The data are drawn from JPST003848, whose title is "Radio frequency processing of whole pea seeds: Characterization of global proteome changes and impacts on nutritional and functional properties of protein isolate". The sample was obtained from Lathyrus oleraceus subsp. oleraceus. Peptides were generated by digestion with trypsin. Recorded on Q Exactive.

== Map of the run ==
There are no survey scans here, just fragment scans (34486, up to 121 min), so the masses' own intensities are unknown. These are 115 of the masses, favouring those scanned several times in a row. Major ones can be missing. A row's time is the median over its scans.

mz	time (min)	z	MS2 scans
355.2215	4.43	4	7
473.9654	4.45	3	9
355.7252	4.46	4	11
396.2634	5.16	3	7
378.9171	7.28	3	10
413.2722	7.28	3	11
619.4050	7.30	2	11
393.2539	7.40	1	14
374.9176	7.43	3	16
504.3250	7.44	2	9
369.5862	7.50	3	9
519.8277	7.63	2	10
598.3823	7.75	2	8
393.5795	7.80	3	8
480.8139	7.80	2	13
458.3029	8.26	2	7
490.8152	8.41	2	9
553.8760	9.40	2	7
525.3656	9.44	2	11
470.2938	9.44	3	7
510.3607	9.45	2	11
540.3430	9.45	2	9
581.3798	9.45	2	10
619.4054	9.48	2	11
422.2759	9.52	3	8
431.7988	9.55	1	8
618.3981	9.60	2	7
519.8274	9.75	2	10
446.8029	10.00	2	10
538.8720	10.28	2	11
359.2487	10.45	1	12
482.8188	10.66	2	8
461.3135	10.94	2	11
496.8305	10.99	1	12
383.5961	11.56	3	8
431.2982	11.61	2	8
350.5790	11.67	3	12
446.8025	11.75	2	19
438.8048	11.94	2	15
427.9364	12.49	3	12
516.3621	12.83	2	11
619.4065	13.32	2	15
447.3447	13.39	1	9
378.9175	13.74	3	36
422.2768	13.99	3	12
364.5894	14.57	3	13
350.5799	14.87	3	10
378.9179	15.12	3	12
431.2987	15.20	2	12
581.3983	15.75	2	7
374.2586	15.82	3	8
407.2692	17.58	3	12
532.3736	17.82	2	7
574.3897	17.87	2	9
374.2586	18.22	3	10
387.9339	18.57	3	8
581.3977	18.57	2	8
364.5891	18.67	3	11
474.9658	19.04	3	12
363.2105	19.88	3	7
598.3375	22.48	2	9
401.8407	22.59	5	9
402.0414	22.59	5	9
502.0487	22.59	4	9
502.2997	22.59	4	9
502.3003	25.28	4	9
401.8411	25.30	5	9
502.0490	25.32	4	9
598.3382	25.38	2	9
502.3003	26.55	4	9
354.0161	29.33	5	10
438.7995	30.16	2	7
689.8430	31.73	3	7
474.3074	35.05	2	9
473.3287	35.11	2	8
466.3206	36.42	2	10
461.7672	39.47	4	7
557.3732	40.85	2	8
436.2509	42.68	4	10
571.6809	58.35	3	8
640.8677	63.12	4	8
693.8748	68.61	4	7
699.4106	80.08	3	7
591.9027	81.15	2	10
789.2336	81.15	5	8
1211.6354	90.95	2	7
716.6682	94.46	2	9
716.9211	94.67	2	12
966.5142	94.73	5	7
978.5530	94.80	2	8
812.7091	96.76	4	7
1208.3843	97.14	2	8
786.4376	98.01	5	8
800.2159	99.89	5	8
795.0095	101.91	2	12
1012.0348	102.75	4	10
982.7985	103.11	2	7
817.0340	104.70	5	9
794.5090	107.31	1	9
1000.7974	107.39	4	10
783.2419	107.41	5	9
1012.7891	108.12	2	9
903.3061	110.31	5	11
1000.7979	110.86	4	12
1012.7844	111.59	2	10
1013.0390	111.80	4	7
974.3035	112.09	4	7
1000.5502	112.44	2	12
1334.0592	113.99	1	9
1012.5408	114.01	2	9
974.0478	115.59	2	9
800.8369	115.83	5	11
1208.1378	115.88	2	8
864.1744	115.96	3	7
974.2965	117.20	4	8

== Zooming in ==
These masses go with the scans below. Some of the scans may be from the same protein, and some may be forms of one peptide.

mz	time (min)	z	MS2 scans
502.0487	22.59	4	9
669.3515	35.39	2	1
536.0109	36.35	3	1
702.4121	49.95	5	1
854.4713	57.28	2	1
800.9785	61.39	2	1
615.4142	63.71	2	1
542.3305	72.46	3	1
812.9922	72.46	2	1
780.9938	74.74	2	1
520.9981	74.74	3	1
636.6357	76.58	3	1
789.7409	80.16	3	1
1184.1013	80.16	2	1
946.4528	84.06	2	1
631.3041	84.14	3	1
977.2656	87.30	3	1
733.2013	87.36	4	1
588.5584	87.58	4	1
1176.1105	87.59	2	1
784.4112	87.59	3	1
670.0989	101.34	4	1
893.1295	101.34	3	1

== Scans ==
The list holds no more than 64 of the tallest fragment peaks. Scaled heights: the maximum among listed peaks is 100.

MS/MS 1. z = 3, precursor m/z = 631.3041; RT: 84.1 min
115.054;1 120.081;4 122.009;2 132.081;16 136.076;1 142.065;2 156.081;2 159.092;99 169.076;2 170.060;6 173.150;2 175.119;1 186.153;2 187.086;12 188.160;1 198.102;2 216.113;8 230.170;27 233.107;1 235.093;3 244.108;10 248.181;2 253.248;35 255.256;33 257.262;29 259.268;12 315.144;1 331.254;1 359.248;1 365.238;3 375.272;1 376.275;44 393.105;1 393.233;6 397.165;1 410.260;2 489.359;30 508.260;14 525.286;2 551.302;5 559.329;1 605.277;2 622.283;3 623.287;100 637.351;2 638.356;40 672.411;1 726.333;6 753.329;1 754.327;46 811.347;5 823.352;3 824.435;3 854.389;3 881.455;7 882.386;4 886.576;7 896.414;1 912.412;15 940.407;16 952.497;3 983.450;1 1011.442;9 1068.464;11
Peak identities: {"Y immonium": 136.08, "W immonium": 159.09, "int(GW-CO)": 216.11, "cleaved tag": 230.17, "int(GW)": 244.11, "int(WAG)": 315.14, "y1-NH3": 359.25, "a1": 365.24, "y1": 376.28, "int(GWC[+45.9877])": 393.11, "b1": 393.23, "y2": 489.36, "b2": 508.26, "b3-H2O": 605.28, "b3": 623.29, "y3": 638.36, "a4": 726.33, "b4": 754.33, "y4": 824.44, "y5": 881.46, "a5": 912.41, "b5": 940.41, "y6": 952.50, "a6": 983.45, "b6": 1011.44, "b7": 1068.46}
Candidates, best first:
* [+229.1629]-YDDMWAGWC[+45.9877]IK[+229.1629] (90%)

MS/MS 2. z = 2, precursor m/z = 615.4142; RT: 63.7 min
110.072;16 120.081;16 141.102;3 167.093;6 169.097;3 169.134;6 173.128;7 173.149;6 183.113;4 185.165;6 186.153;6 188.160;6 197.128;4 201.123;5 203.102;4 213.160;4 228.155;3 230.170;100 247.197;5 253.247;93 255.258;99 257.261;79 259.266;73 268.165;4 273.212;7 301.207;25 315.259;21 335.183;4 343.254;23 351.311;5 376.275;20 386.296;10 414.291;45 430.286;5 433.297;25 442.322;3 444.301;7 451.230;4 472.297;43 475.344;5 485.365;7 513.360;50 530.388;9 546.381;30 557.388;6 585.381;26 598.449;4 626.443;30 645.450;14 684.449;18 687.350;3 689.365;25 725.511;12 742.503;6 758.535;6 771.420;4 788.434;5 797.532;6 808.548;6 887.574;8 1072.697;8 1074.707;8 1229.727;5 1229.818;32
Peak identities: {"cleaved tag": 230.17, "a1": 315.26, "b1": 343.25, "y1": 376.28, "y2": 433.30, "a2": 444.30, "b2": 472.30, "y3": 546.38, "a3": 557.39, "b3": 585.38, "y4": 645.45, "b4": 684.45, "y5": 758.54, "b5": 797.53, "y6": 887.57, "parent": 1229.82}
Candidates, best first:
* [TMT6plex]-IEIVLGK[TMT6plex] (99%)

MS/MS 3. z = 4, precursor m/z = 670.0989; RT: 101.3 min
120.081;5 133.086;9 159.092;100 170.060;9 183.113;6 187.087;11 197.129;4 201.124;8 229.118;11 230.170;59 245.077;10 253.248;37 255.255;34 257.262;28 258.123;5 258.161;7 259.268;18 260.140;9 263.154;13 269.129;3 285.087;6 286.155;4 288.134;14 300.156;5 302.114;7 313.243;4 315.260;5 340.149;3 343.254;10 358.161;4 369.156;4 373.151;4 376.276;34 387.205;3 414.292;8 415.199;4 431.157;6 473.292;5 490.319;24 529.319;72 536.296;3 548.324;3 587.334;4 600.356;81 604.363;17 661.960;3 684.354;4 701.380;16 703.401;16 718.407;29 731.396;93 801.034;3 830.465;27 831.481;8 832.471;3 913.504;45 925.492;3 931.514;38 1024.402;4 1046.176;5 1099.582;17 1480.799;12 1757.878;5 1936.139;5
Peak identities: {"W immonium": 159.09, "int(VT-H2O)": 183.11, "int(VT)": 201.12, "int(VE)": 229.12, "cleaved tag": 230.17, "int(DE)": 245.08, "int(AW)": 258.12, "int(WV-CO)": 258.16, "int(TW-CO)": 260.14, "int(WV)": 286.16, "int(TW)": 288.13, "int(VEA)": 300.16, "int(WD)": 302.11, "a1": 315.26, "int(DEI-H2O)": 340.15, "b1": 343.25, "int(DEI)": 358.16, "int(AWD)": 373.15, "y1": 376.28, "int(VTW)": 387.21, "b2": 414.29, "int(WVE)": 415.20, "int(WDE)": 431.16, "y2-NH3": 473.29, "y2": 490.32, "b3": 529.32, "y3-NH3": 587.33, "b4": 600.36, "y3": 604.36, "y4-NH3": 701.38, "a5": 703.40, "y4": 718.41, "b5": 731.40, "b6": 830.47, "b7-H2O": 913.50, "b7": 931.51, "b8-H2O": 1099.58}
Candidates, best first:
* [TMT6plex]-LADAMVTWVEAWDEINNNK[TMT6plex] (99%)

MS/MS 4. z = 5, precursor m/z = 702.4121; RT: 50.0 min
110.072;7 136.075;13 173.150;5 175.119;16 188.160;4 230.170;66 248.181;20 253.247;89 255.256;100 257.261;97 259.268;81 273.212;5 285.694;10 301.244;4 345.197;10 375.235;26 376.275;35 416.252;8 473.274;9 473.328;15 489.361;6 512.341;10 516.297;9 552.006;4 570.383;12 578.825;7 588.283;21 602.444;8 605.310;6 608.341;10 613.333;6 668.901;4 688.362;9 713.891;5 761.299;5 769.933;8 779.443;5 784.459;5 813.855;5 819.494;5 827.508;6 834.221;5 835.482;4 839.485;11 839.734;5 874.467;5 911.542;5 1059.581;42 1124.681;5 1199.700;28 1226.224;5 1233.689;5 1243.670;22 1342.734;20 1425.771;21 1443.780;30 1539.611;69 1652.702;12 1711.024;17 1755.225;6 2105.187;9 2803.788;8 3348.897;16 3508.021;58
Peak identities: {"y1": 175.12, "cleaved tag": 230.17, "b1": 345.20, "y3": 375.24, "b4^2": 473.27, "int(GPK[TMT6plex])": 512.34, "y11^3": 552.01, "b6^2": 578.83, "b3": 588.28, "b7-H2O^2": 613.33, "y6": 688.36, "b10-H2O^2": 769.93, "y11^2": 827.51, "b11^2": 835.48, "y13-NH3^2": 911.54, "b5": 1059.58, "y17-NH3^2": 1124.68, "y9": 1199.70, "b7": 1243.67, "b8": 1342.73, "b9-H2O": 1425.77, "b9": 1443.78, "y12": 1711.02, "parent": 3508.02}
Candidates, best first:
* [TMT6plex]-DQDK[TMT6plex]NPSVTILQGPK[TMT6plex]PGK[TMT6plex]PTDLSR (99%)

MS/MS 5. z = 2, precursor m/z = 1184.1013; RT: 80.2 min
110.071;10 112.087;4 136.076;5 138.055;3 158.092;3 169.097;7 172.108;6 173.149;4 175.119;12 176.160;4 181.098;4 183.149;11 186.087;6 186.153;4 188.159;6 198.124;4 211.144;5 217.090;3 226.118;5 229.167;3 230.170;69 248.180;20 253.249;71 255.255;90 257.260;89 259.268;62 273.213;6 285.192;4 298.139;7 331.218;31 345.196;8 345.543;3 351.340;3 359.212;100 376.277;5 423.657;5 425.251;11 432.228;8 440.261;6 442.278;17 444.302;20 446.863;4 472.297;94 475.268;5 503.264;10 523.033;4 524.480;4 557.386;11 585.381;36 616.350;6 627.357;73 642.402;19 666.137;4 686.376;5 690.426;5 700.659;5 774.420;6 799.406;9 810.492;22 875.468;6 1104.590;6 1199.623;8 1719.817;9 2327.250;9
Peak identities: {"R-NH3 immonium": 112.09, "Y immonium": 136.08, "y1-NH3": 158.09, "int(PA)": 169.10, "y1": 175.12, "int(PI-CO)": 183.15, "int(GQ)": 186.09, "int(QP-CO)": 198.12, "int(PI)": 211.14, "int(QP)": 226.12, "cleaved tag": 230.17, "a1": 331.22, "b1": 359.21, "y4-NH3": 425.25, "y4": 442.28, "a2": 444.30, "b2": 472.30, "a3": 557.39, "b3": 585.38, "y6": 627.36, "b4": 642.40, "y8": 799.41, "b6": 810.49, "b8": 1104.59, "y12-CH4SO": 1199.62}
Candidates, best first:
* [TMT6plex]-ELIGPAMYFGLM[Oxidation]GDGQPIGR (85%)
* [TMT6plex]-ELIGPAM[Oxidation]YFGLMGDGQPIGR (10%)

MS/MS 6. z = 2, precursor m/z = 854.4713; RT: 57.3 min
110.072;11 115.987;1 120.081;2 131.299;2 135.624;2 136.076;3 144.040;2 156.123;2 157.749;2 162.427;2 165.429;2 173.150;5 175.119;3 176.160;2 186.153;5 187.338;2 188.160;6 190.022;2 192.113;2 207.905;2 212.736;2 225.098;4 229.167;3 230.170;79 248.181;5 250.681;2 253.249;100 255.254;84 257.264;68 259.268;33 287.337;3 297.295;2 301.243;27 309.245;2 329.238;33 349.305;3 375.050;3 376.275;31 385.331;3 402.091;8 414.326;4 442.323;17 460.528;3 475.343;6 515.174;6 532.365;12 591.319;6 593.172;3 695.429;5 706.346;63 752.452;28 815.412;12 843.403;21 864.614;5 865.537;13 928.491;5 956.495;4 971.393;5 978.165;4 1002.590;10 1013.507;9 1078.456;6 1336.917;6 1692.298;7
Peak identities: {"H immonium": 110.07, "Y immonium": 136.08, "cleaved tag": 230.17, "a1": 301.24, "b1": 329.24, "y1": 376.28, "int(C[+45.9877]DH)": 402.09, "a2": 414.33, "b2": 442.32, "y2": 475.34, "int(IC[+45.9877]DH)": 515.17, "y3": 532.37, "b3": 591.32, "y4": 695.43, "b4": 706.35, "y5": 752.45, "a5": 815.41, "b5": 843.40, "y6": 865.54, "a6": 928.49, "b6": 956.50, "y7": 1002.59, "b7": 1013.51}
Candidates, best first:
* [+229.1629]-VIC[+45.9877]DHLGYGVK[+229.1629] (90%)

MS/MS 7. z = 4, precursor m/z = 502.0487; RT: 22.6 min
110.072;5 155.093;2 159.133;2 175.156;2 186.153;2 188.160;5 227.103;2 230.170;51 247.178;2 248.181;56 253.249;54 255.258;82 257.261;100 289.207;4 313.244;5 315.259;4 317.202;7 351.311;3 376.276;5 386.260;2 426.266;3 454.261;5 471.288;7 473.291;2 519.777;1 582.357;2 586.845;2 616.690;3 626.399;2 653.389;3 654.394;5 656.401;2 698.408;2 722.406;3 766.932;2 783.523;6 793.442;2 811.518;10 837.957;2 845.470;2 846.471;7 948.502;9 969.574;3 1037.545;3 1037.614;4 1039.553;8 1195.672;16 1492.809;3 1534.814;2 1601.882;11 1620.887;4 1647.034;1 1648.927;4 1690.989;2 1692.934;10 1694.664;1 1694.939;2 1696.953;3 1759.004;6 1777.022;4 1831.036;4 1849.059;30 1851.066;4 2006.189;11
Peak identities: none
Candidates, best first: no reliable match

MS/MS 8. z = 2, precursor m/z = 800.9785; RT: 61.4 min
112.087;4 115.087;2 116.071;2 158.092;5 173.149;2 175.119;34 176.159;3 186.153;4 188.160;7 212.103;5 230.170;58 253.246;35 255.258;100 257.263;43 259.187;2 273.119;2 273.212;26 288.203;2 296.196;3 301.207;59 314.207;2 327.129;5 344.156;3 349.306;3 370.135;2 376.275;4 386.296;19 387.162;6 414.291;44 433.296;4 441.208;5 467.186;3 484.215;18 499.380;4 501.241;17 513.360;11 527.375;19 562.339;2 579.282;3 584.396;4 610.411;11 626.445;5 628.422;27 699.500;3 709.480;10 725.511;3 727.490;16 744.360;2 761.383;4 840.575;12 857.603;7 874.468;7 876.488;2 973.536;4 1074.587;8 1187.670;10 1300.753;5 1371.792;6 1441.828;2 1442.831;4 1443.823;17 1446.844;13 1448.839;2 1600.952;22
Peak identities: none
Candidates, best first: no reliable match

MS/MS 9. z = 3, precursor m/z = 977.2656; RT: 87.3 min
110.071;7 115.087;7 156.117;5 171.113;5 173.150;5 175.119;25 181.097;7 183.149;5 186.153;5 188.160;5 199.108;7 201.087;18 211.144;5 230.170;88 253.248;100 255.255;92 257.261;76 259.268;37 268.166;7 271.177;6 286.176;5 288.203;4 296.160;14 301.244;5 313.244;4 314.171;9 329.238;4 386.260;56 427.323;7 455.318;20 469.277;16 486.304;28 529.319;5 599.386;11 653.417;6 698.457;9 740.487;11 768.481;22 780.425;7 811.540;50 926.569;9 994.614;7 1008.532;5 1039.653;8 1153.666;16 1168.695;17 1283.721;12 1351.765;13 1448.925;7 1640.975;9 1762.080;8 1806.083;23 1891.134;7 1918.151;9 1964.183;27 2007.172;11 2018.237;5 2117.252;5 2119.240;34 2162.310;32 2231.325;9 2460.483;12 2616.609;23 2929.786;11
Peak identities: {"y1": 175.12, "b2": 201.09, "cleaved tag": 230.17, "y2-NH3": 271.18, "a3": 286.18, "y2": 288.20, "b3-H2O": 296.16, "b3": 314.17, "y4-NH3": 469.28, "y4": 486.30, "y5": 599.39, "int(PK[TMT6plex]PT)": 653.42, "y6": 698.46, "a5": 740.49, "b5": 768.48, "y7": 811.54, "y8": 926.57, "y9": 1039.65, "y10": 1168.70, "y11": 1283.72, "y12": 1640.98, "b12": 1762.08, "b13": 1891.13, "y15": 1964.18, "b15": 2119.24, "y17": 2162.31, "y19": 2616.61, "parent": 2929.79}
Candidates, best first:
* [Acetyl]-ASLPK[TMT6plex]PTPLLK[TMT6plex]DELDIVIPTIR (99%)

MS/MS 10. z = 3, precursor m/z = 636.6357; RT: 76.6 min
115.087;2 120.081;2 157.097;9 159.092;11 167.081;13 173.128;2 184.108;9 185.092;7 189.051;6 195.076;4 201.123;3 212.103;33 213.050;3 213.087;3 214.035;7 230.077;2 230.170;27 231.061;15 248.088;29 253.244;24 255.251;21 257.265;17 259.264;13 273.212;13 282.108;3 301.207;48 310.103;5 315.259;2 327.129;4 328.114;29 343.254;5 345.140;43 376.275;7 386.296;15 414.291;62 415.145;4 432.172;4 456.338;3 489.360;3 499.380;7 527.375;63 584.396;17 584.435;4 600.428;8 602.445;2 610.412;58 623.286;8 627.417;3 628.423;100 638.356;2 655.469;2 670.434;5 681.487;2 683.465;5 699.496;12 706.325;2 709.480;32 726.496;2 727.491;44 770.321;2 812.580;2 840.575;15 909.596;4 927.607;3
Compared with scan 1, this peptide measures about 15.99 Da heavier. The peaks in common include scan 1's b3, y1, y2 and y3. Moved by the same mass: scan 1's b4 to 770.32.
Peak identities: {"W immonium": 159.09, "cleaved tag": 230.17, "y1": 376.28, "y2": 489.36, "b3": 623.29, "y3": 638.36, "b4-CH4SO": 706.33, "b4": 770.32}
Candidates, best first:
* [+229.1629]-YDDM[+15.9949]WAGWC[+45.9877]IK[+229.1629] (90%)

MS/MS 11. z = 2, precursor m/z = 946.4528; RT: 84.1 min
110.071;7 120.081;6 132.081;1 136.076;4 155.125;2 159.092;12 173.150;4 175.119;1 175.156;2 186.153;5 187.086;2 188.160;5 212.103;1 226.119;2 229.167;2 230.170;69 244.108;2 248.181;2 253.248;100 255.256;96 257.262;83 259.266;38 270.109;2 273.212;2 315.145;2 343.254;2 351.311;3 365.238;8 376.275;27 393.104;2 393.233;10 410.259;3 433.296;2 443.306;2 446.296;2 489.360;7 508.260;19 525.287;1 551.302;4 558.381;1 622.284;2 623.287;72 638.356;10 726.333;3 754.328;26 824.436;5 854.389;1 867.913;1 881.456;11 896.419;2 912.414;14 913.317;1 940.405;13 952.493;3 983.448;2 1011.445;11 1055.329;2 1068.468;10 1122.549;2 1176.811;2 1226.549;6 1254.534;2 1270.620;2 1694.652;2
Same neutral mass as scan 1, at another charge and at about the same time. Shared peaks include scan 1's b6, b7, y1, y2, y3, y4, y5 and y6.
Peak identities: {"Y immonium": 136.08, "W immonium": 159.09, "cleaved tag": 230.17, "int(WAG)": 315.15, "a1": 365.24, "y1": 376.28, "int(GWC[+45.9877])": 393.10, "b1": 393.23, "y2": 489.36, "b2": 508.26, "b3": 623.29, "y3": 638.36, "a4": 726.33, "b4": 754.33, "y4": 824.44, "y5": 881.46, "a5": 912.41, "b5": 940.41, "y6": 952.49, "a6": 983.45, "b6": 1011.45, "b7": 1068.47, "a8": 1226.55, "b8": 1254.53}
Candidates, best first:
* [+229.1629]-YDDMWAGWC[+45.9877]IK[+229.1629] (90%)

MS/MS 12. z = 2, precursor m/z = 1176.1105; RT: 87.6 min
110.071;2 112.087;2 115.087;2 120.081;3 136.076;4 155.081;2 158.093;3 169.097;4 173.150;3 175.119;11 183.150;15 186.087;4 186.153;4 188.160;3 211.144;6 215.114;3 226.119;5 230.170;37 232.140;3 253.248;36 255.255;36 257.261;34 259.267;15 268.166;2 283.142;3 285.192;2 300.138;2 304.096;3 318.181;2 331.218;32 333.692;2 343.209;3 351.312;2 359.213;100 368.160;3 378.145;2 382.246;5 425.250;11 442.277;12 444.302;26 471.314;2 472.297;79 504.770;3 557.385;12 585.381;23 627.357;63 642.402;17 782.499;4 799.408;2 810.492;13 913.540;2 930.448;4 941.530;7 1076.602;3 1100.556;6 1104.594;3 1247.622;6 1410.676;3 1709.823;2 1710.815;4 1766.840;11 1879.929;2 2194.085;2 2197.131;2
Compared with scan 5, the neutral mass is about 15.98 Da lighter. Recurring here: that scan's b3, b4, b6, b8, y1, y4, y6 and y8.
Peak identities: {"R-NH3 immonium": 112.09, "F immonium": 120.08, "Y immonium": 136.08, "int(GP)": 155.08, "y1-NH3": 158.09, "int(PA)": 169.10, "y1": 175.12, "int(PI-CO)": 183.15, "int(GQ)": 186.09, "int(PI)": 211.14, "y2-NH3": 215.11, "int(QP)": 226.12, "cleaved tag": 230.17, "y2": 232.14, "int(IGP)": 268.17, "int(GQP)": 283.14, "int(PAM)": 300.14, "int(MGD)": 304.10, "int(FGL)": 318.18, "a1": 331.22, "b1": 359.21, "int(YFG)": 368.16, "y4-NH3": 425.25, "y4": 442.28, "a2": 444.30, "b2": 472.30, "a3": 557.39, "b3": 585.38, "y6": 627.36, "b4": 642.40, "a6": 782.50, "y8": 799.41, "b6": 810.49, "a7": 913.54, "y9": 930.45, "b7": 941.53, "a8": 1076.60, "y11": 1100.56, "b8": 1104.59, "y12": 1247.62, "y13": 1410.68, "y16": 1709.82, "y16 iso1": 1710.82, "y17": 1766.84, "y18": 1879.93}
Candidates, best first:
* [TMT6plex]-ELIGPAMYFGLMGDGQPIGR (99%)

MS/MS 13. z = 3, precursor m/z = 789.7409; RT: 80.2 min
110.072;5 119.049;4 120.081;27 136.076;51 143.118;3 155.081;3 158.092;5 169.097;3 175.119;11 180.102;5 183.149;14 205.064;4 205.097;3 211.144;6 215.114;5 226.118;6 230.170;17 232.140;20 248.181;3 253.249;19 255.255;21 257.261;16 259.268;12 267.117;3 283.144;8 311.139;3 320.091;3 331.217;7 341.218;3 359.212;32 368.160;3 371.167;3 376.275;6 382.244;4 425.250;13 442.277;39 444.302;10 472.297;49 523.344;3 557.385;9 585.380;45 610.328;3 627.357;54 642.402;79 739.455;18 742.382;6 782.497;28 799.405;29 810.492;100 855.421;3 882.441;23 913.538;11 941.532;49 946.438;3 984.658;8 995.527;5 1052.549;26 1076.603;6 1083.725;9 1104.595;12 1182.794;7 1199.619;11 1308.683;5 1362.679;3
Same neutral mass as scan 5, in a different charge state and at about the same time. The peaks in common include scan 5's b3, b4, b6, b8, y1, y4, y6 and y8.
Peak identities: {"F immonium": 120.08, "Y immonium": 136.08, "int(GP)": 155.08, "y1-NH3": 158.09, "int(PA)": 169.10, "y1": 175.12, "int(PI-CO)": 183.15, "int(M[Oxidation]G)": 205.06, "int(FG)": 205.10, "int(PI)": 211.14, "y2-NH3": 215.11, "int(QP)": 226.12, "cleaved tag": 230.17, "y2": 232.14, "int(YF-CO)": 283.14, "int(YF)": 311.14, "int(M[Oxidation]GD)": 320.09, "a1": 331.22, "b1": 359.21, "int(YFG)": 368.16, "y4-NH3": 425.25, "y4": 442.28, "a2": 444.30, "b2": 472.30, "a3": 557.39, "b3": 585.38, "y6-NH3": 610.33, "y6": 627.36, "b4": 642.40, "b5": 739.46, "y7": 742.38, "a6": 782.50, "y8": 799.41, "b6": 810.49, "y9-CH4SO": 882.44, "a7": 913.54, "b7": 941.53, "y9": 946.44, "y10-CH4SO": 995.53, "y11-CH4SO": 1052.55, "a8": 1076.60, "b8": 1104.60, "y12-CH4SO": 1199.62, "b10": 1308.68, "y13-CH4SO": 1362.68}
Candidates, best first:
* [TMT6plex]-ELIGPAMYFGLM[Oxidation]GDGQPIGR (99%)

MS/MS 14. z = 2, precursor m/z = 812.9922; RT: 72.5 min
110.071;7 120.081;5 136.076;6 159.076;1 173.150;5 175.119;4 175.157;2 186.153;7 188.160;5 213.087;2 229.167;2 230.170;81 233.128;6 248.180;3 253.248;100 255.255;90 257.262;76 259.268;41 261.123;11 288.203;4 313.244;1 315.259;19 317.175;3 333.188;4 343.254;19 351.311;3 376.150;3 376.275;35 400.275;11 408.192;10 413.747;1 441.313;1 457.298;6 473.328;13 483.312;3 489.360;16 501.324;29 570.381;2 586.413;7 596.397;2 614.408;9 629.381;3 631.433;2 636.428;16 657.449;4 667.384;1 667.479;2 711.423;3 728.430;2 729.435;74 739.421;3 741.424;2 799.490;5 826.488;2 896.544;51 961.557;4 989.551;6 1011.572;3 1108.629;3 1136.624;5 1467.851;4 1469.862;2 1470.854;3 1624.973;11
Peak identities: {"F immonium": 120.08, "Y immonium": 136.08, "cleaved tag": 230.17, "a1": 315.26, "b1": 343.25, "int(DPY)": 376.15, "y1": 376.28, "b2": 400.28, "int(PYF)": 408.19, "a3": 473.33, "b3-H2O": 483.31, "y2": 489.36, "b3": 501.32, "a4": 586.41, "b4-H2O": 596.40, "b4": 614.41, "y3": 636.43, "b5-H2O": 711.42, "b5": 729.44, "y4": 799.49, "b6": 826.49, "y5": 896.54, "a7": 961.56, "b7": 989.55, "y6": 1011.57, "a8": 1108.63, "b8": 1136.62, "parent": 1624.97}
Candidates, best first:
* [TMT6plex]-LGTIDPYFIK[TMT6plex] (99%)

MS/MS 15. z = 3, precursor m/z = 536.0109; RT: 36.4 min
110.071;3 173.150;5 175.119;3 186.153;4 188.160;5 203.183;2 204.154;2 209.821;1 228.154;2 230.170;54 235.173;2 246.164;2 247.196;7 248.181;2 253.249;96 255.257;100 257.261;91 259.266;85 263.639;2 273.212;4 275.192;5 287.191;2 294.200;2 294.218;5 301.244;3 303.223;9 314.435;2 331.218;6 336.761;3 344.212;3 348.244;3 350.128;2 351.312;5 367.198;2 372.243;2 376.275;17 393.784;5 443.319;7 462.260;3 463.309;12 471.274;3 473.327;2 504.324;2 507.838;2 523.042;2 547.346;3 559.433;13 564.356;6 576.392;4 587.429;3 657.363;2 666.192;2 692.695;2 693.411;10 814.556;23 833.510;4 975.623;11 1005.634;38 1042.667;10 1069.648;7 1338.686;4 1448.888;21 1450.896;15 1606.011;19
Peak identities: {"cleaved tag": 230.17, "b1^2": 294.22, "y1": 376.28, "y2": 463.31, "a1": 559.43, "y3": 564.36, "b1": 587.43, "b3": 814.56, "b5": 1042.67, "parent": 1606.01}
Candidates, best first:
* [TMT6plex]-K[TMT6plex]LNVETSK[TMT6plex] (90%)

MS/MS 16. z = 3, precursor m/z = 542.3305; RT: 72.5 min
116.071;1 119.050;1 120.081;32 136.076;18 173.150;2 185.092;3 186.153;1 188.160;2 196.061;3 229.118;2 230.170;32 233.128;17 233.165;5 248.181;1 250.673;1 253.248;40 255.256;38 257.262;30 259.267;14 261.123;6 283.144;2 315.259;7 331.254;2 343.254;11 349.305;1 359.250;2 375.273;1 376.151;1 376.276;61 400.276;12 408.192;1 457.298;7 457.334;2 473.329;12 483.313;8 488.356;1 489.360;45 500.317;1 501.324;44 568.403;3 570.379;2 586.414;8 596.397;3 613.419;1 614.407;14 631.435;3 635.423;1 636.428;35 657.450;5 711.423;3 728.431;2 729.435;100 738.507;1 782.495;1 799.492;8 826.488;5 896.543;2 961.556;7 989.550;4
The same neutral mass as scan 14, in a different charge state and at about the same time. The peaks in common include that scan's b5, b6, b7, y1, y2, y3, y4 and y5.
Peak identities: {"F immonium": 120.08, "Y immonium": 136.08, "int(ID)": 229.12, "cleaved tag": 230.17, "int(PY-CO)": 233.13, "int(PY)": 261.12, "a1": 315.26, "b1": 343.25, "y1-NH3": 359.25, "int(DPY)": 376.15, "y1": 376.28, "b2": 400.28, "int(PYF)": 408.19, "a3": 473.33, "b3-H2O": 483.31, "y2": 489.36, "b3": 501.32, "a4": 586.41, "b4-H2O": 596.40, "b4": 614.41, "y3": 636.43, "b5-H2O": 711.42, "b5": 729.44, "y4": 799.49, "b6": 826.49, "y5": 896.54, "a7": 961.56, "b7": 989.55}
Candidates, best first:
* [TMT6plex]-LGTIDPYFIK[TMT6plex] (99%)

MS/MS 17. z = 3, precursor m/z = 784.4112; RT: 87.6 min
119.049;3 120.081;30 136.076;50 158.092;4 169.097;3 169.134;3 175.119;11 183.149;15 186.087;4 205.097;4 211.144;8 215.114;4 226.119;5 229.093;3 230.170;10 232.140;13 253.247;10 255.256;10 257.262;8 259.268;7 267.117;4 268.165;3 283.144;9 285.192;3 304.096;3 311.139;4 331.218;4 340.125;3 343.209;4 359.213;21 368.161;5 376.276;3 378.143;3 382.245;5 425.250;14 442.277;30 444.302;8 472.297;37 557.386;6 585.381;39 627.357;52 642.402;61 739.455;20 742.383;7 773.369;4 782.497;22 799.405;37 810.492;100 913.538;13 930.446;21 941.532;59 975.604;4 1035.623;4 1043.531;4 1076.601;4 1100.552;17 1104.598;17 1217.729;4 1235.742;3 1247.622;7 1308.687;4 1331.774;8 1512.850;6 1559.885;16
Same neutral mass as scan 12, at another charge and at about the same time. Shared peaks include scan 12's y1, y2, y4, y6, y8, y9, y11 and y12.
Peak identities: {"F immonium": 120.08, "Y immonium": 136.08, "y1-NH3": 158.09, "int(PA)": 169.10, "y1": 175.12, "int(PI-CO)": 183.15, "int(GQ)": 186.09, "int(FG)": 205.10, "int(PI)": 211.14, "y2-NH3": 215.11, "int(QP)": 226.12, "cleaved tag": 230.17, "y2": 232.14, "int(IGP)": 268.17, "int(YF-CO)": 283.14, "int(MGD)": 304.10, "int(YF)": 311.14, "a1": 331.22, "b1": 359.21, "int(YFG)": 368.16, "y4-NH3": 425.25, "y4": 442.28, "a2": 444.30, "b2": 472.30, "a3": 557.39, "b3": 585.38, "y6": 627.36, "b4": 642.40, "b5": 739.46, "y7": 742.38, "a6": 782.50, "y8": 799.41, "b6": 810.49, "a7": 913.54, "y9": 930.45, "b7": 941.53, "y10": 1043.53, "a8": 1076.60, "y11": 1100.55, "b8": 1104.60, "y12": 1247.62, "b10": 1308.69}
Candidates, best first:
* [TMT6plex]-ELIGPAMYFGLMGDGQPIGR (99%)

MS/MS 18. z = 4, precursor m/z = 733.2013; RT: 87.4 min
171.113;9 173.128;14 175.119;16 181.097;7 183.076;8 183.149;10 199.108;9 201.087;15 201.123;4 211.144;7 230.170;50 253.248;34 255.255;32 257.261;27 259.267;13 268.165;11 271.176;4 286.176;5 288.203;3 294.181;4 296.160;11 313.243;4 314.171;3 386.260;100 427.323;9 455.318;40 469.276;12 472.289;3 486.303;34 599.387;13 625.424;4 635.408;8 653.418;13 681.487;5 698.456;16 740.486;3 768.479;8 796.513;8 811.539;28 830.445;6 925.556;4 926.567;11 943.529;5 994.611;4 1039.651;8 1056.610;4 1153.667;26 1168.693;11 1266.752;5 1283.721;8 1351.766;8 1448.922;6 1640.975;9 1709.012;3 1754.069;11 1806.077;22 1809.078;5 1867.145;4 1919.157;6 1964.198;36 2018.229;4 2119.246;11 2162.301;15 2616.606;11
The same neutral mass as scan 9, in a different charge state and at about the same time. The peaks in common include scan 9's y8, y9, y10, y11, y12, y15, y17 and y19.
Peak identities: {"y1": 175.12, "b2-H2O": 183.08, "b2": 201.09, "cleaved tag": 230.17, "y2-NH3": 271.18, "a3": 286.18, "y2": 288.20, "b3-H2O": 296.16, "b3": 314.17, "y4-NH3": 469.28, "y4": 486.30, "y5": 599.39, "int(PK[TMT6plex]PT)": 653.42, "int(PLLK[TMT6plex])": 681.49, "y6": 698.46, "a5": 740.49, "b5": 768.48, "int(PLLK[TMT6plex]D)": 796.51, "y7": 811.54, "y14-NH3^2": 925.56, "y8": 926.57, "y9": 1039.65, "y10": 1168.69, "y11": 1283.72, "y12": 1640.98, "y13": 1754.07, "y14": 1867.15, "y15": 1964.20, "b15": 2119.25, "y17": 2162.30, "y19": 2616.61}
Candidates, best first:
* [Acetyl]-ASLPK[TMT6plex]PTPLLK[TMT6plex]DELDIVIPTIR (99%)

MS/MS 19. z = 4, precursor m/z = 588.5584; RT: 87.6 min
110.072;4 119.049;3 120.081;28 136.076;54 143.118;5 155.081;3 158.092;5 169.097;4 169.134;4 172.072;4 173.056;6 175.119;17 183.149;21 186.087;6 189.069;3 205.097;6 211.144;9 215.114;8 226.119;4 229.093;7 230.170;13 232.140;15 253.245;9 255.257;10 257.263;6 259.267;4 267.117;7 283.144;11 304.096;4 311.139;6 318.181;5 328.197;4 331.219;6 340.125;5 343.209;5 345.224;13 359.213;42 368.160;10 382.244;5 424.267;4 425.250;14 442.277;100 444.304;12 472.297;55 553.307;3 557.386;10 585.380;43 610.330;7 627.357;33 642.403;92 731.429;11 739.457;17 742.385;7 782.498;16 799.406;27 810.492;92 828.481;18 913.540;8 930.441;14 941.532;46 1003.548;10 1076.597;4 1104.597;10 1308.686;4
The same neutral mass as scan 12, in a different charge state and at about the same time. Shared peaks include scan 12's b7, b8, y1, y2, y4, y6, y8 and y9.
Peak identities: {"F immonium": 120.08, "Y immonium": 136.08, "int(GP)": 155.08, "y1-NH3": 158.09, "int(PA)": 169.10, "int(GD)": 173.06, "y1": 175.12, "int(PI-CO)": 183.15, "int(GQ)": 186.09, "int(MG)": 189.07, "int(FG)": 205.10, "int(PI)": 211.14, "y2-NH3": 215.11, "int(QP)": 226.12, "cleaved tag": 230.17, "y2": 232.14, "int(YF-CO)": 283.14, "int(MGD)": 304.10, "int(YF)": 311.14, "int(FGL)": 318.18, "y3-NH3": 328.20, "a1": 331.22, "y3": 345.22, "b1": 359.21, "int(YFG)": 368.16, "y4-H2O": 424.27, "y4-NH3": 425.25, "y4": 442.28, "a2": 444.30, "b2": 472.30, "y5-NH3": 553.31, "a3": 557.39, "b3": 585.38, "y6-NH3": 610.33, "y6": 627.36, "b4": 642.40, "b5": 739.46, "y7": 742.39, "a6": 782.50, "y8": 799.41, "b6": 810.49, "a7": 913.54, "y9": 930.44, "b7": 941.53, "a8": 1076.60, "b8": 1104.60, "b10": 1308.69}
Candidates, best first:
* [TMT6plex]-ELIGPAMYFGLMGDGQPIGR (99%)

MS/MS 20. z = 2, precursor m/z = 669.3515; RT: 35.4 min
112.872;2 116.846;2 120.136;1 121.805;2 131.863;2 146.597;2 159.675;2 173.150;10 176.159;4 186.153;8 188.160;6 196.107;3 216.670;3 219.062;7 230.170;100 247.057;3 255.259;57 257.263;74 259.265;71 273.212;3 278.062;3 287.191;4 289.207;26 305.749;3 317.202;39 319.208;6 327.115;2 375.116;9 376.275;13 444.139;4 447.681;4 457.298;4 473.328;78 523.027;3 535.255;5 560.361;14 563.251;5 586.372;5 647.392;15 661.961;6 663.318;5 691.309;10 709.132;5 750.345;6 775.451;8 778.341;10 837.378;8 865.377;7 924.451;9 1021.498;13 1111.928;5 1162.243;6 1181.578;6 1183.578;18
Peak identities: {"cleaved tag": 230.17, "a1": 289.21, "b1": 317.20, "int(PC[+45.9877]Q)": 375.12, "y1": 376.28, "y2": 473.33, "a3": 535.26, "y3": 560.36, "b3": 563.25, "y4": 647.39, "a4": 663.32, "b4": 691.31, "a5": 750.35, "y5": 775.45, "b5": 778.34, "a6": 837.38, "b6": 865.38, "y6": 924.45, "y7": 1021.50}
Candidates, best first:
* [+229.1629]-SPC[+45.9877]QSSPK[+229.1629] (90%)

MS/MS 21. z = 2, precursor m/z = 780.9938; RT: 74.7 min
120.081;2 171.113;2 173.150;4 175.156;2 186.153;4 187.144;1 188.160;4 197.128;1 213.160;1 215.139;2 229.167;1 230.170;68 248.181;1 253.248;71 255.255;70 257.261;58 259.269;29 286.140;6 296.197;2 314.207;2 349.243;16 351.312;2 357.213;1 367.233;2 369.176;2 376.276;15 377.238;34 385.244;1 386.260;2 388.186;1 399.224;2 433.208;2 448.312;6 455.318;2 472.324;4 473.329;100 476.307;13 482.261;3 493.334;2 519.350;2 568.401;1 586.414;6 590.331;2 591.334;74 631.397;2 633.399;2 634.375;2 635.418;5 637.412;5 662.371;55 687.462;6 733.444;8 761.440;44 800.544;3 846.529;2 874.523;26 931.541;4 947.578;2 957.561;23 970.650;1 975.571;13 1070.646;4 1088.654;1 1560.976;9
Peak identities: {"F immonium": 120.08, "int(AV)": 171.11, "int(LT-CO)": 187.14, "int(LT-H2O)": 197.13, "int(VL)": 213.16, "int(LT)": 215.14, "cleaved tag": 230.17, "int(VDA)": 286.14, "int(VLT-H2O)": 296.20, "int(VLT)": 314.21, "a1": 349.24, "y1": 376.28, "b1": 377.24, "int(AVLT)": 385.24, "int(DAVL)": 399.22, "a2": 448.31, "y2-H2O": 455.32, "y2": 473.33, "b2": 476.31, "y3-H2O": 568.40, "y3": 586.41, "b3": 591.33, "a4": 634.38, "b4": 662.37, "y4": 687.46, "a5": 733.44, "b5": 761.44, "y5": 800.54, "a6": 846.53, "b6": 874.52, "a7": 947.58, "b7-H2O": 957.56, "y7": 970.65, "b7": 975.57, "b8-H2O": 1070.65, "b8": 1088.65, "parent": 1560.98}
Candidates, best first:
* [TMT6plex]-FVDAVLTIPK[TMT6plex] (99%)

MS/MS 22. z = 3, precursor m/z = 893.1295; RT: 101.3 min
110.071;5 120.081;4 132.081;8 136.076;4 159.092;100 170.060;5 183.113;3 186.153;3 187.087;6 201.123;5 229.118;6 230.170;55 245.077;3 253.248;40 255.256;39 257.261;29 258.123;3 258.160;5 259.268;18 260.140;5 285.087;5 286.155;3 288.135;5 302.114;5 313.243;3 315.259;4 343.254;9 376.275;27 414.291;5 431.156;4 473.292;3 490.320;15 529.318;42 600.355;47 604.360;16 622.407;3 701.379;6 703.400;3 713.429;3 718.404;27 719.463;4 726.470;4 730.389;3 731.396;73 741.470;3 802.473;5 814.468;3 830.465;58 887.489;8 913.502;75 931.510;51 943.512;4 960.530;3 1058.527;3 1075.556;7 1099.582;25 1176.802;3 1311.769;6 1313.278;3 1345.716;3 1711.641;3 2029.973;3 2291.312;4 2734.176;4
The same neutral mass as scan 3, in a different charge state and at about the same time. Recurring here: that scan's b4, b5, b6, b7, y1, y2, y3 and y4.
Peak identities: {"W immonium": 159.09, "int(VT-H2O)": 183.11, "int(VT)": 201.12, "int(VE)": 229.12, "cleaved tag": 230.17, "int(DE)": 245.08, "int(AW)": 258.12, "int(WV-CO)": 258.16, "int(TW-CO)": 260.14, "int(WV)": 286.16, "int(TW)": 288.14, "int(WD)": 302.11, "a1": 315.26, "b1": 343.25, "y1": 376.28, "b2": 414.29, "int(WDE)": 431.16, "y2-NH3": 473.29, "y2": 490.32, "b3": 529.32, "b4": 600.36, "y3": 604.36, "y4-NH3": 701.38, "a5": 703.40, "y4": 718.40, "b5": 731.40, "a6": 802.47, "y5-NH3": 814.47, "b6": 830.47, "b7-H2O": 913.50, "b7": 931.51, "y6-NH3": 943.51, "y6": 960.53, "y7-NH3": 1058.53, "y7": 1075.56, "b8-H2O": 1099.58}
Candidates, best first:
* [TMT6plex]-LADAMVTWVEAWDEINNNK[TMT6plex] (99%)

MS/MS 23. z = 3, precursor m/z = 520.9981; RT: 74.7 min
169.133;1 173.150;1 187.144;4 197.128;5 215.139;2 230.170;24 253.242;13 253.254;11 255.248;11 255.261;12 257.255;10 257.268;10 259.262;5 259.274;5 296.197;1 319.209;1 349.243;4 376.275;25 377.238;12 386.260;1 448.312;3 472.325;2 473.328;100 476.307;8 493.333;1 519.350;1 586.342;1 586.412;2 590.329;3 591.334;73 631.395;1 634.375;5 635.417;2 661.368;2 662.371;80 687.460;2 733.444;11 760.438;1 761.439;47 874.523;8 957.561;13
The same neutral mass as scan 21, at another charge and at about the same time. The peaks in common include that scan's b3, b4, b5, b6, y1, y2, y3 and y4.
Peak identities: {"int(LT-CO)": 187.14, "int(LT-H2O)": 197.13, "int(LT)": 215.14, "cleaved tag": 230.17, "a1": 349.24, "y1": 376.28, "b1": 377.24, "a2": 448.31, "y2": 473.33, "b2": 476.31, "y3": 586.41, "b3": 591.33, "a4": 634.38, "b4": 662.37, "y4": 687.46, "a5": 733.44, "b5": 761.44, "b6": 874.52, "b7-H2O": 957.56}
Candidates, best first:
* [TMT6plex]-FVDAVLTIPK[TMT6plex] (99%)

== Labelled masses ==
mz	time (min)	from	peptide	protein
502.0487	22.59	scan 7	no label	-
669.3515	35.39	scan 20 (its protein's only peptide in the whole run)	[+229.1629]-SPC[+45.9877]QSSPK[+229.1629]	Uncharacterized protein (A0A9D4XPH3) (rests on one peptide)
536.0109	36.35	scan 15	[TMT6plex]-K[TMT6plex]LNVETSK[TMT6plex]	Clathrin light chain (A0A9D4ZWM2)
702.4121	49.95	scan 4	[TMT6plex]-DQDK[TMT6plex]NPSVTILQGPK[TMT6plex]PGK[TMT6plex]PTDLSR	Clathrin light chain (A0A9D4ZWM2)
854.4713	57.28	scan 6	[+229.1629]-VIC[+45.9877]DHLGYGVK[+229.1629]	UPTG
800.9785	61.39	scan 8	no label	-
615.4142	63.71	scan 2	[TMT6plex]-IEIVLGK[TMT6plex]	a variant or close relative of DNA/RNA-binding protein Alba-like domain-containing protein (A0A9D5A237)
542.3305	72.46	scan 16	[TMT6plex]-LGTIDPYFIK[TMT6plex]	UPTG
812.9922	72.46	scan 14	[TMT6plex]-LGTIDPYFIK[TMT6plex]	UPTG
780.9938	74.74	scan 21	[TMT6plex]-FVDAVLTIPK[TMT6plex]	UPTG
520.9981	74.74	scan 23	[TMT6plex]-FVDAVLTIPK[TMT6plex]	UPTG
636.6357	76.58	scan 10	[+229.1629]-YDDM[+15.9949]WAGWC[+45.9877]IK[+229.1629]	UPTG
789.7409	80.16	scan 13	[TMT6plex]-ELIGPAMYFGLM[Oxidation]GDGQPIGR	UPTG
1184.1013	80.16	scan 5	[TMT6plex]-ELIGPAMYFGLM[Oxidation]GDGQPIGR (site uncertain)	UPTG
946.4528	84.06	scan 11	[+229.1629]-YDDMWAGWC[+45.9877]IK[+229.1629]	UPTG
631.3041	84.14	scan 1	[+229.1629]-YDDMWAGWC[+45.9877]IK[+229.1629]	UPTG
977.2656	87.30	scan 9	[Acetyl]-ASLPK[TMT6plex]PTPLLK[TMT6plex]DELDIVIPTIR	UPTG
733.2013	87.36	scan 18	[Acetyl]-ASLPK[TMT6plex]PTPLLK[TMT6plex]DELDIVIPTIR	UPTG
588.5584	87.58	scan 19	[TMT6plex]-ELIGPAMYFGLMGDGQPIGR	UPTG
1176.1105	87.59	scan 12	[TMT6plex]-ELIGPAMYFGLMGDGQPIGR	UPTG
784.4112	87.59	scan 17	[TMT6plex]-ELIGPAMYFGLMGDGQPIGR	UPTG
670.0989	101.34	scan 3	[TMT6plex]-LADAMVTWVEAWDEINNNK[TMT6plex]	UPTG
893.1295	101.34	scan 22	[TMT6plex]-LADAMVTWVEAWDEINNNK[TMT6plex]	UPTG

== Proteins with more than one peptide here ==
- Scans 1, 3, 5, 6, 9, 10, 11, 12, 13, 14, 16, 17, 18, 19, 21, 22 and 23: 7 peptides of Probable UDP-arabinopyranose mutase 1 (UPTG, O04300). These scans cover residues 2-23, 192-201, 217-258 and 320-348 of its 364 residues.
- Scans 4 and 15: 2 peptides of Clathrin light chain (KIW84_072924, A0A9D4ZWM2). These scans cover residues 189-196 and 244-267 of its 345 residues.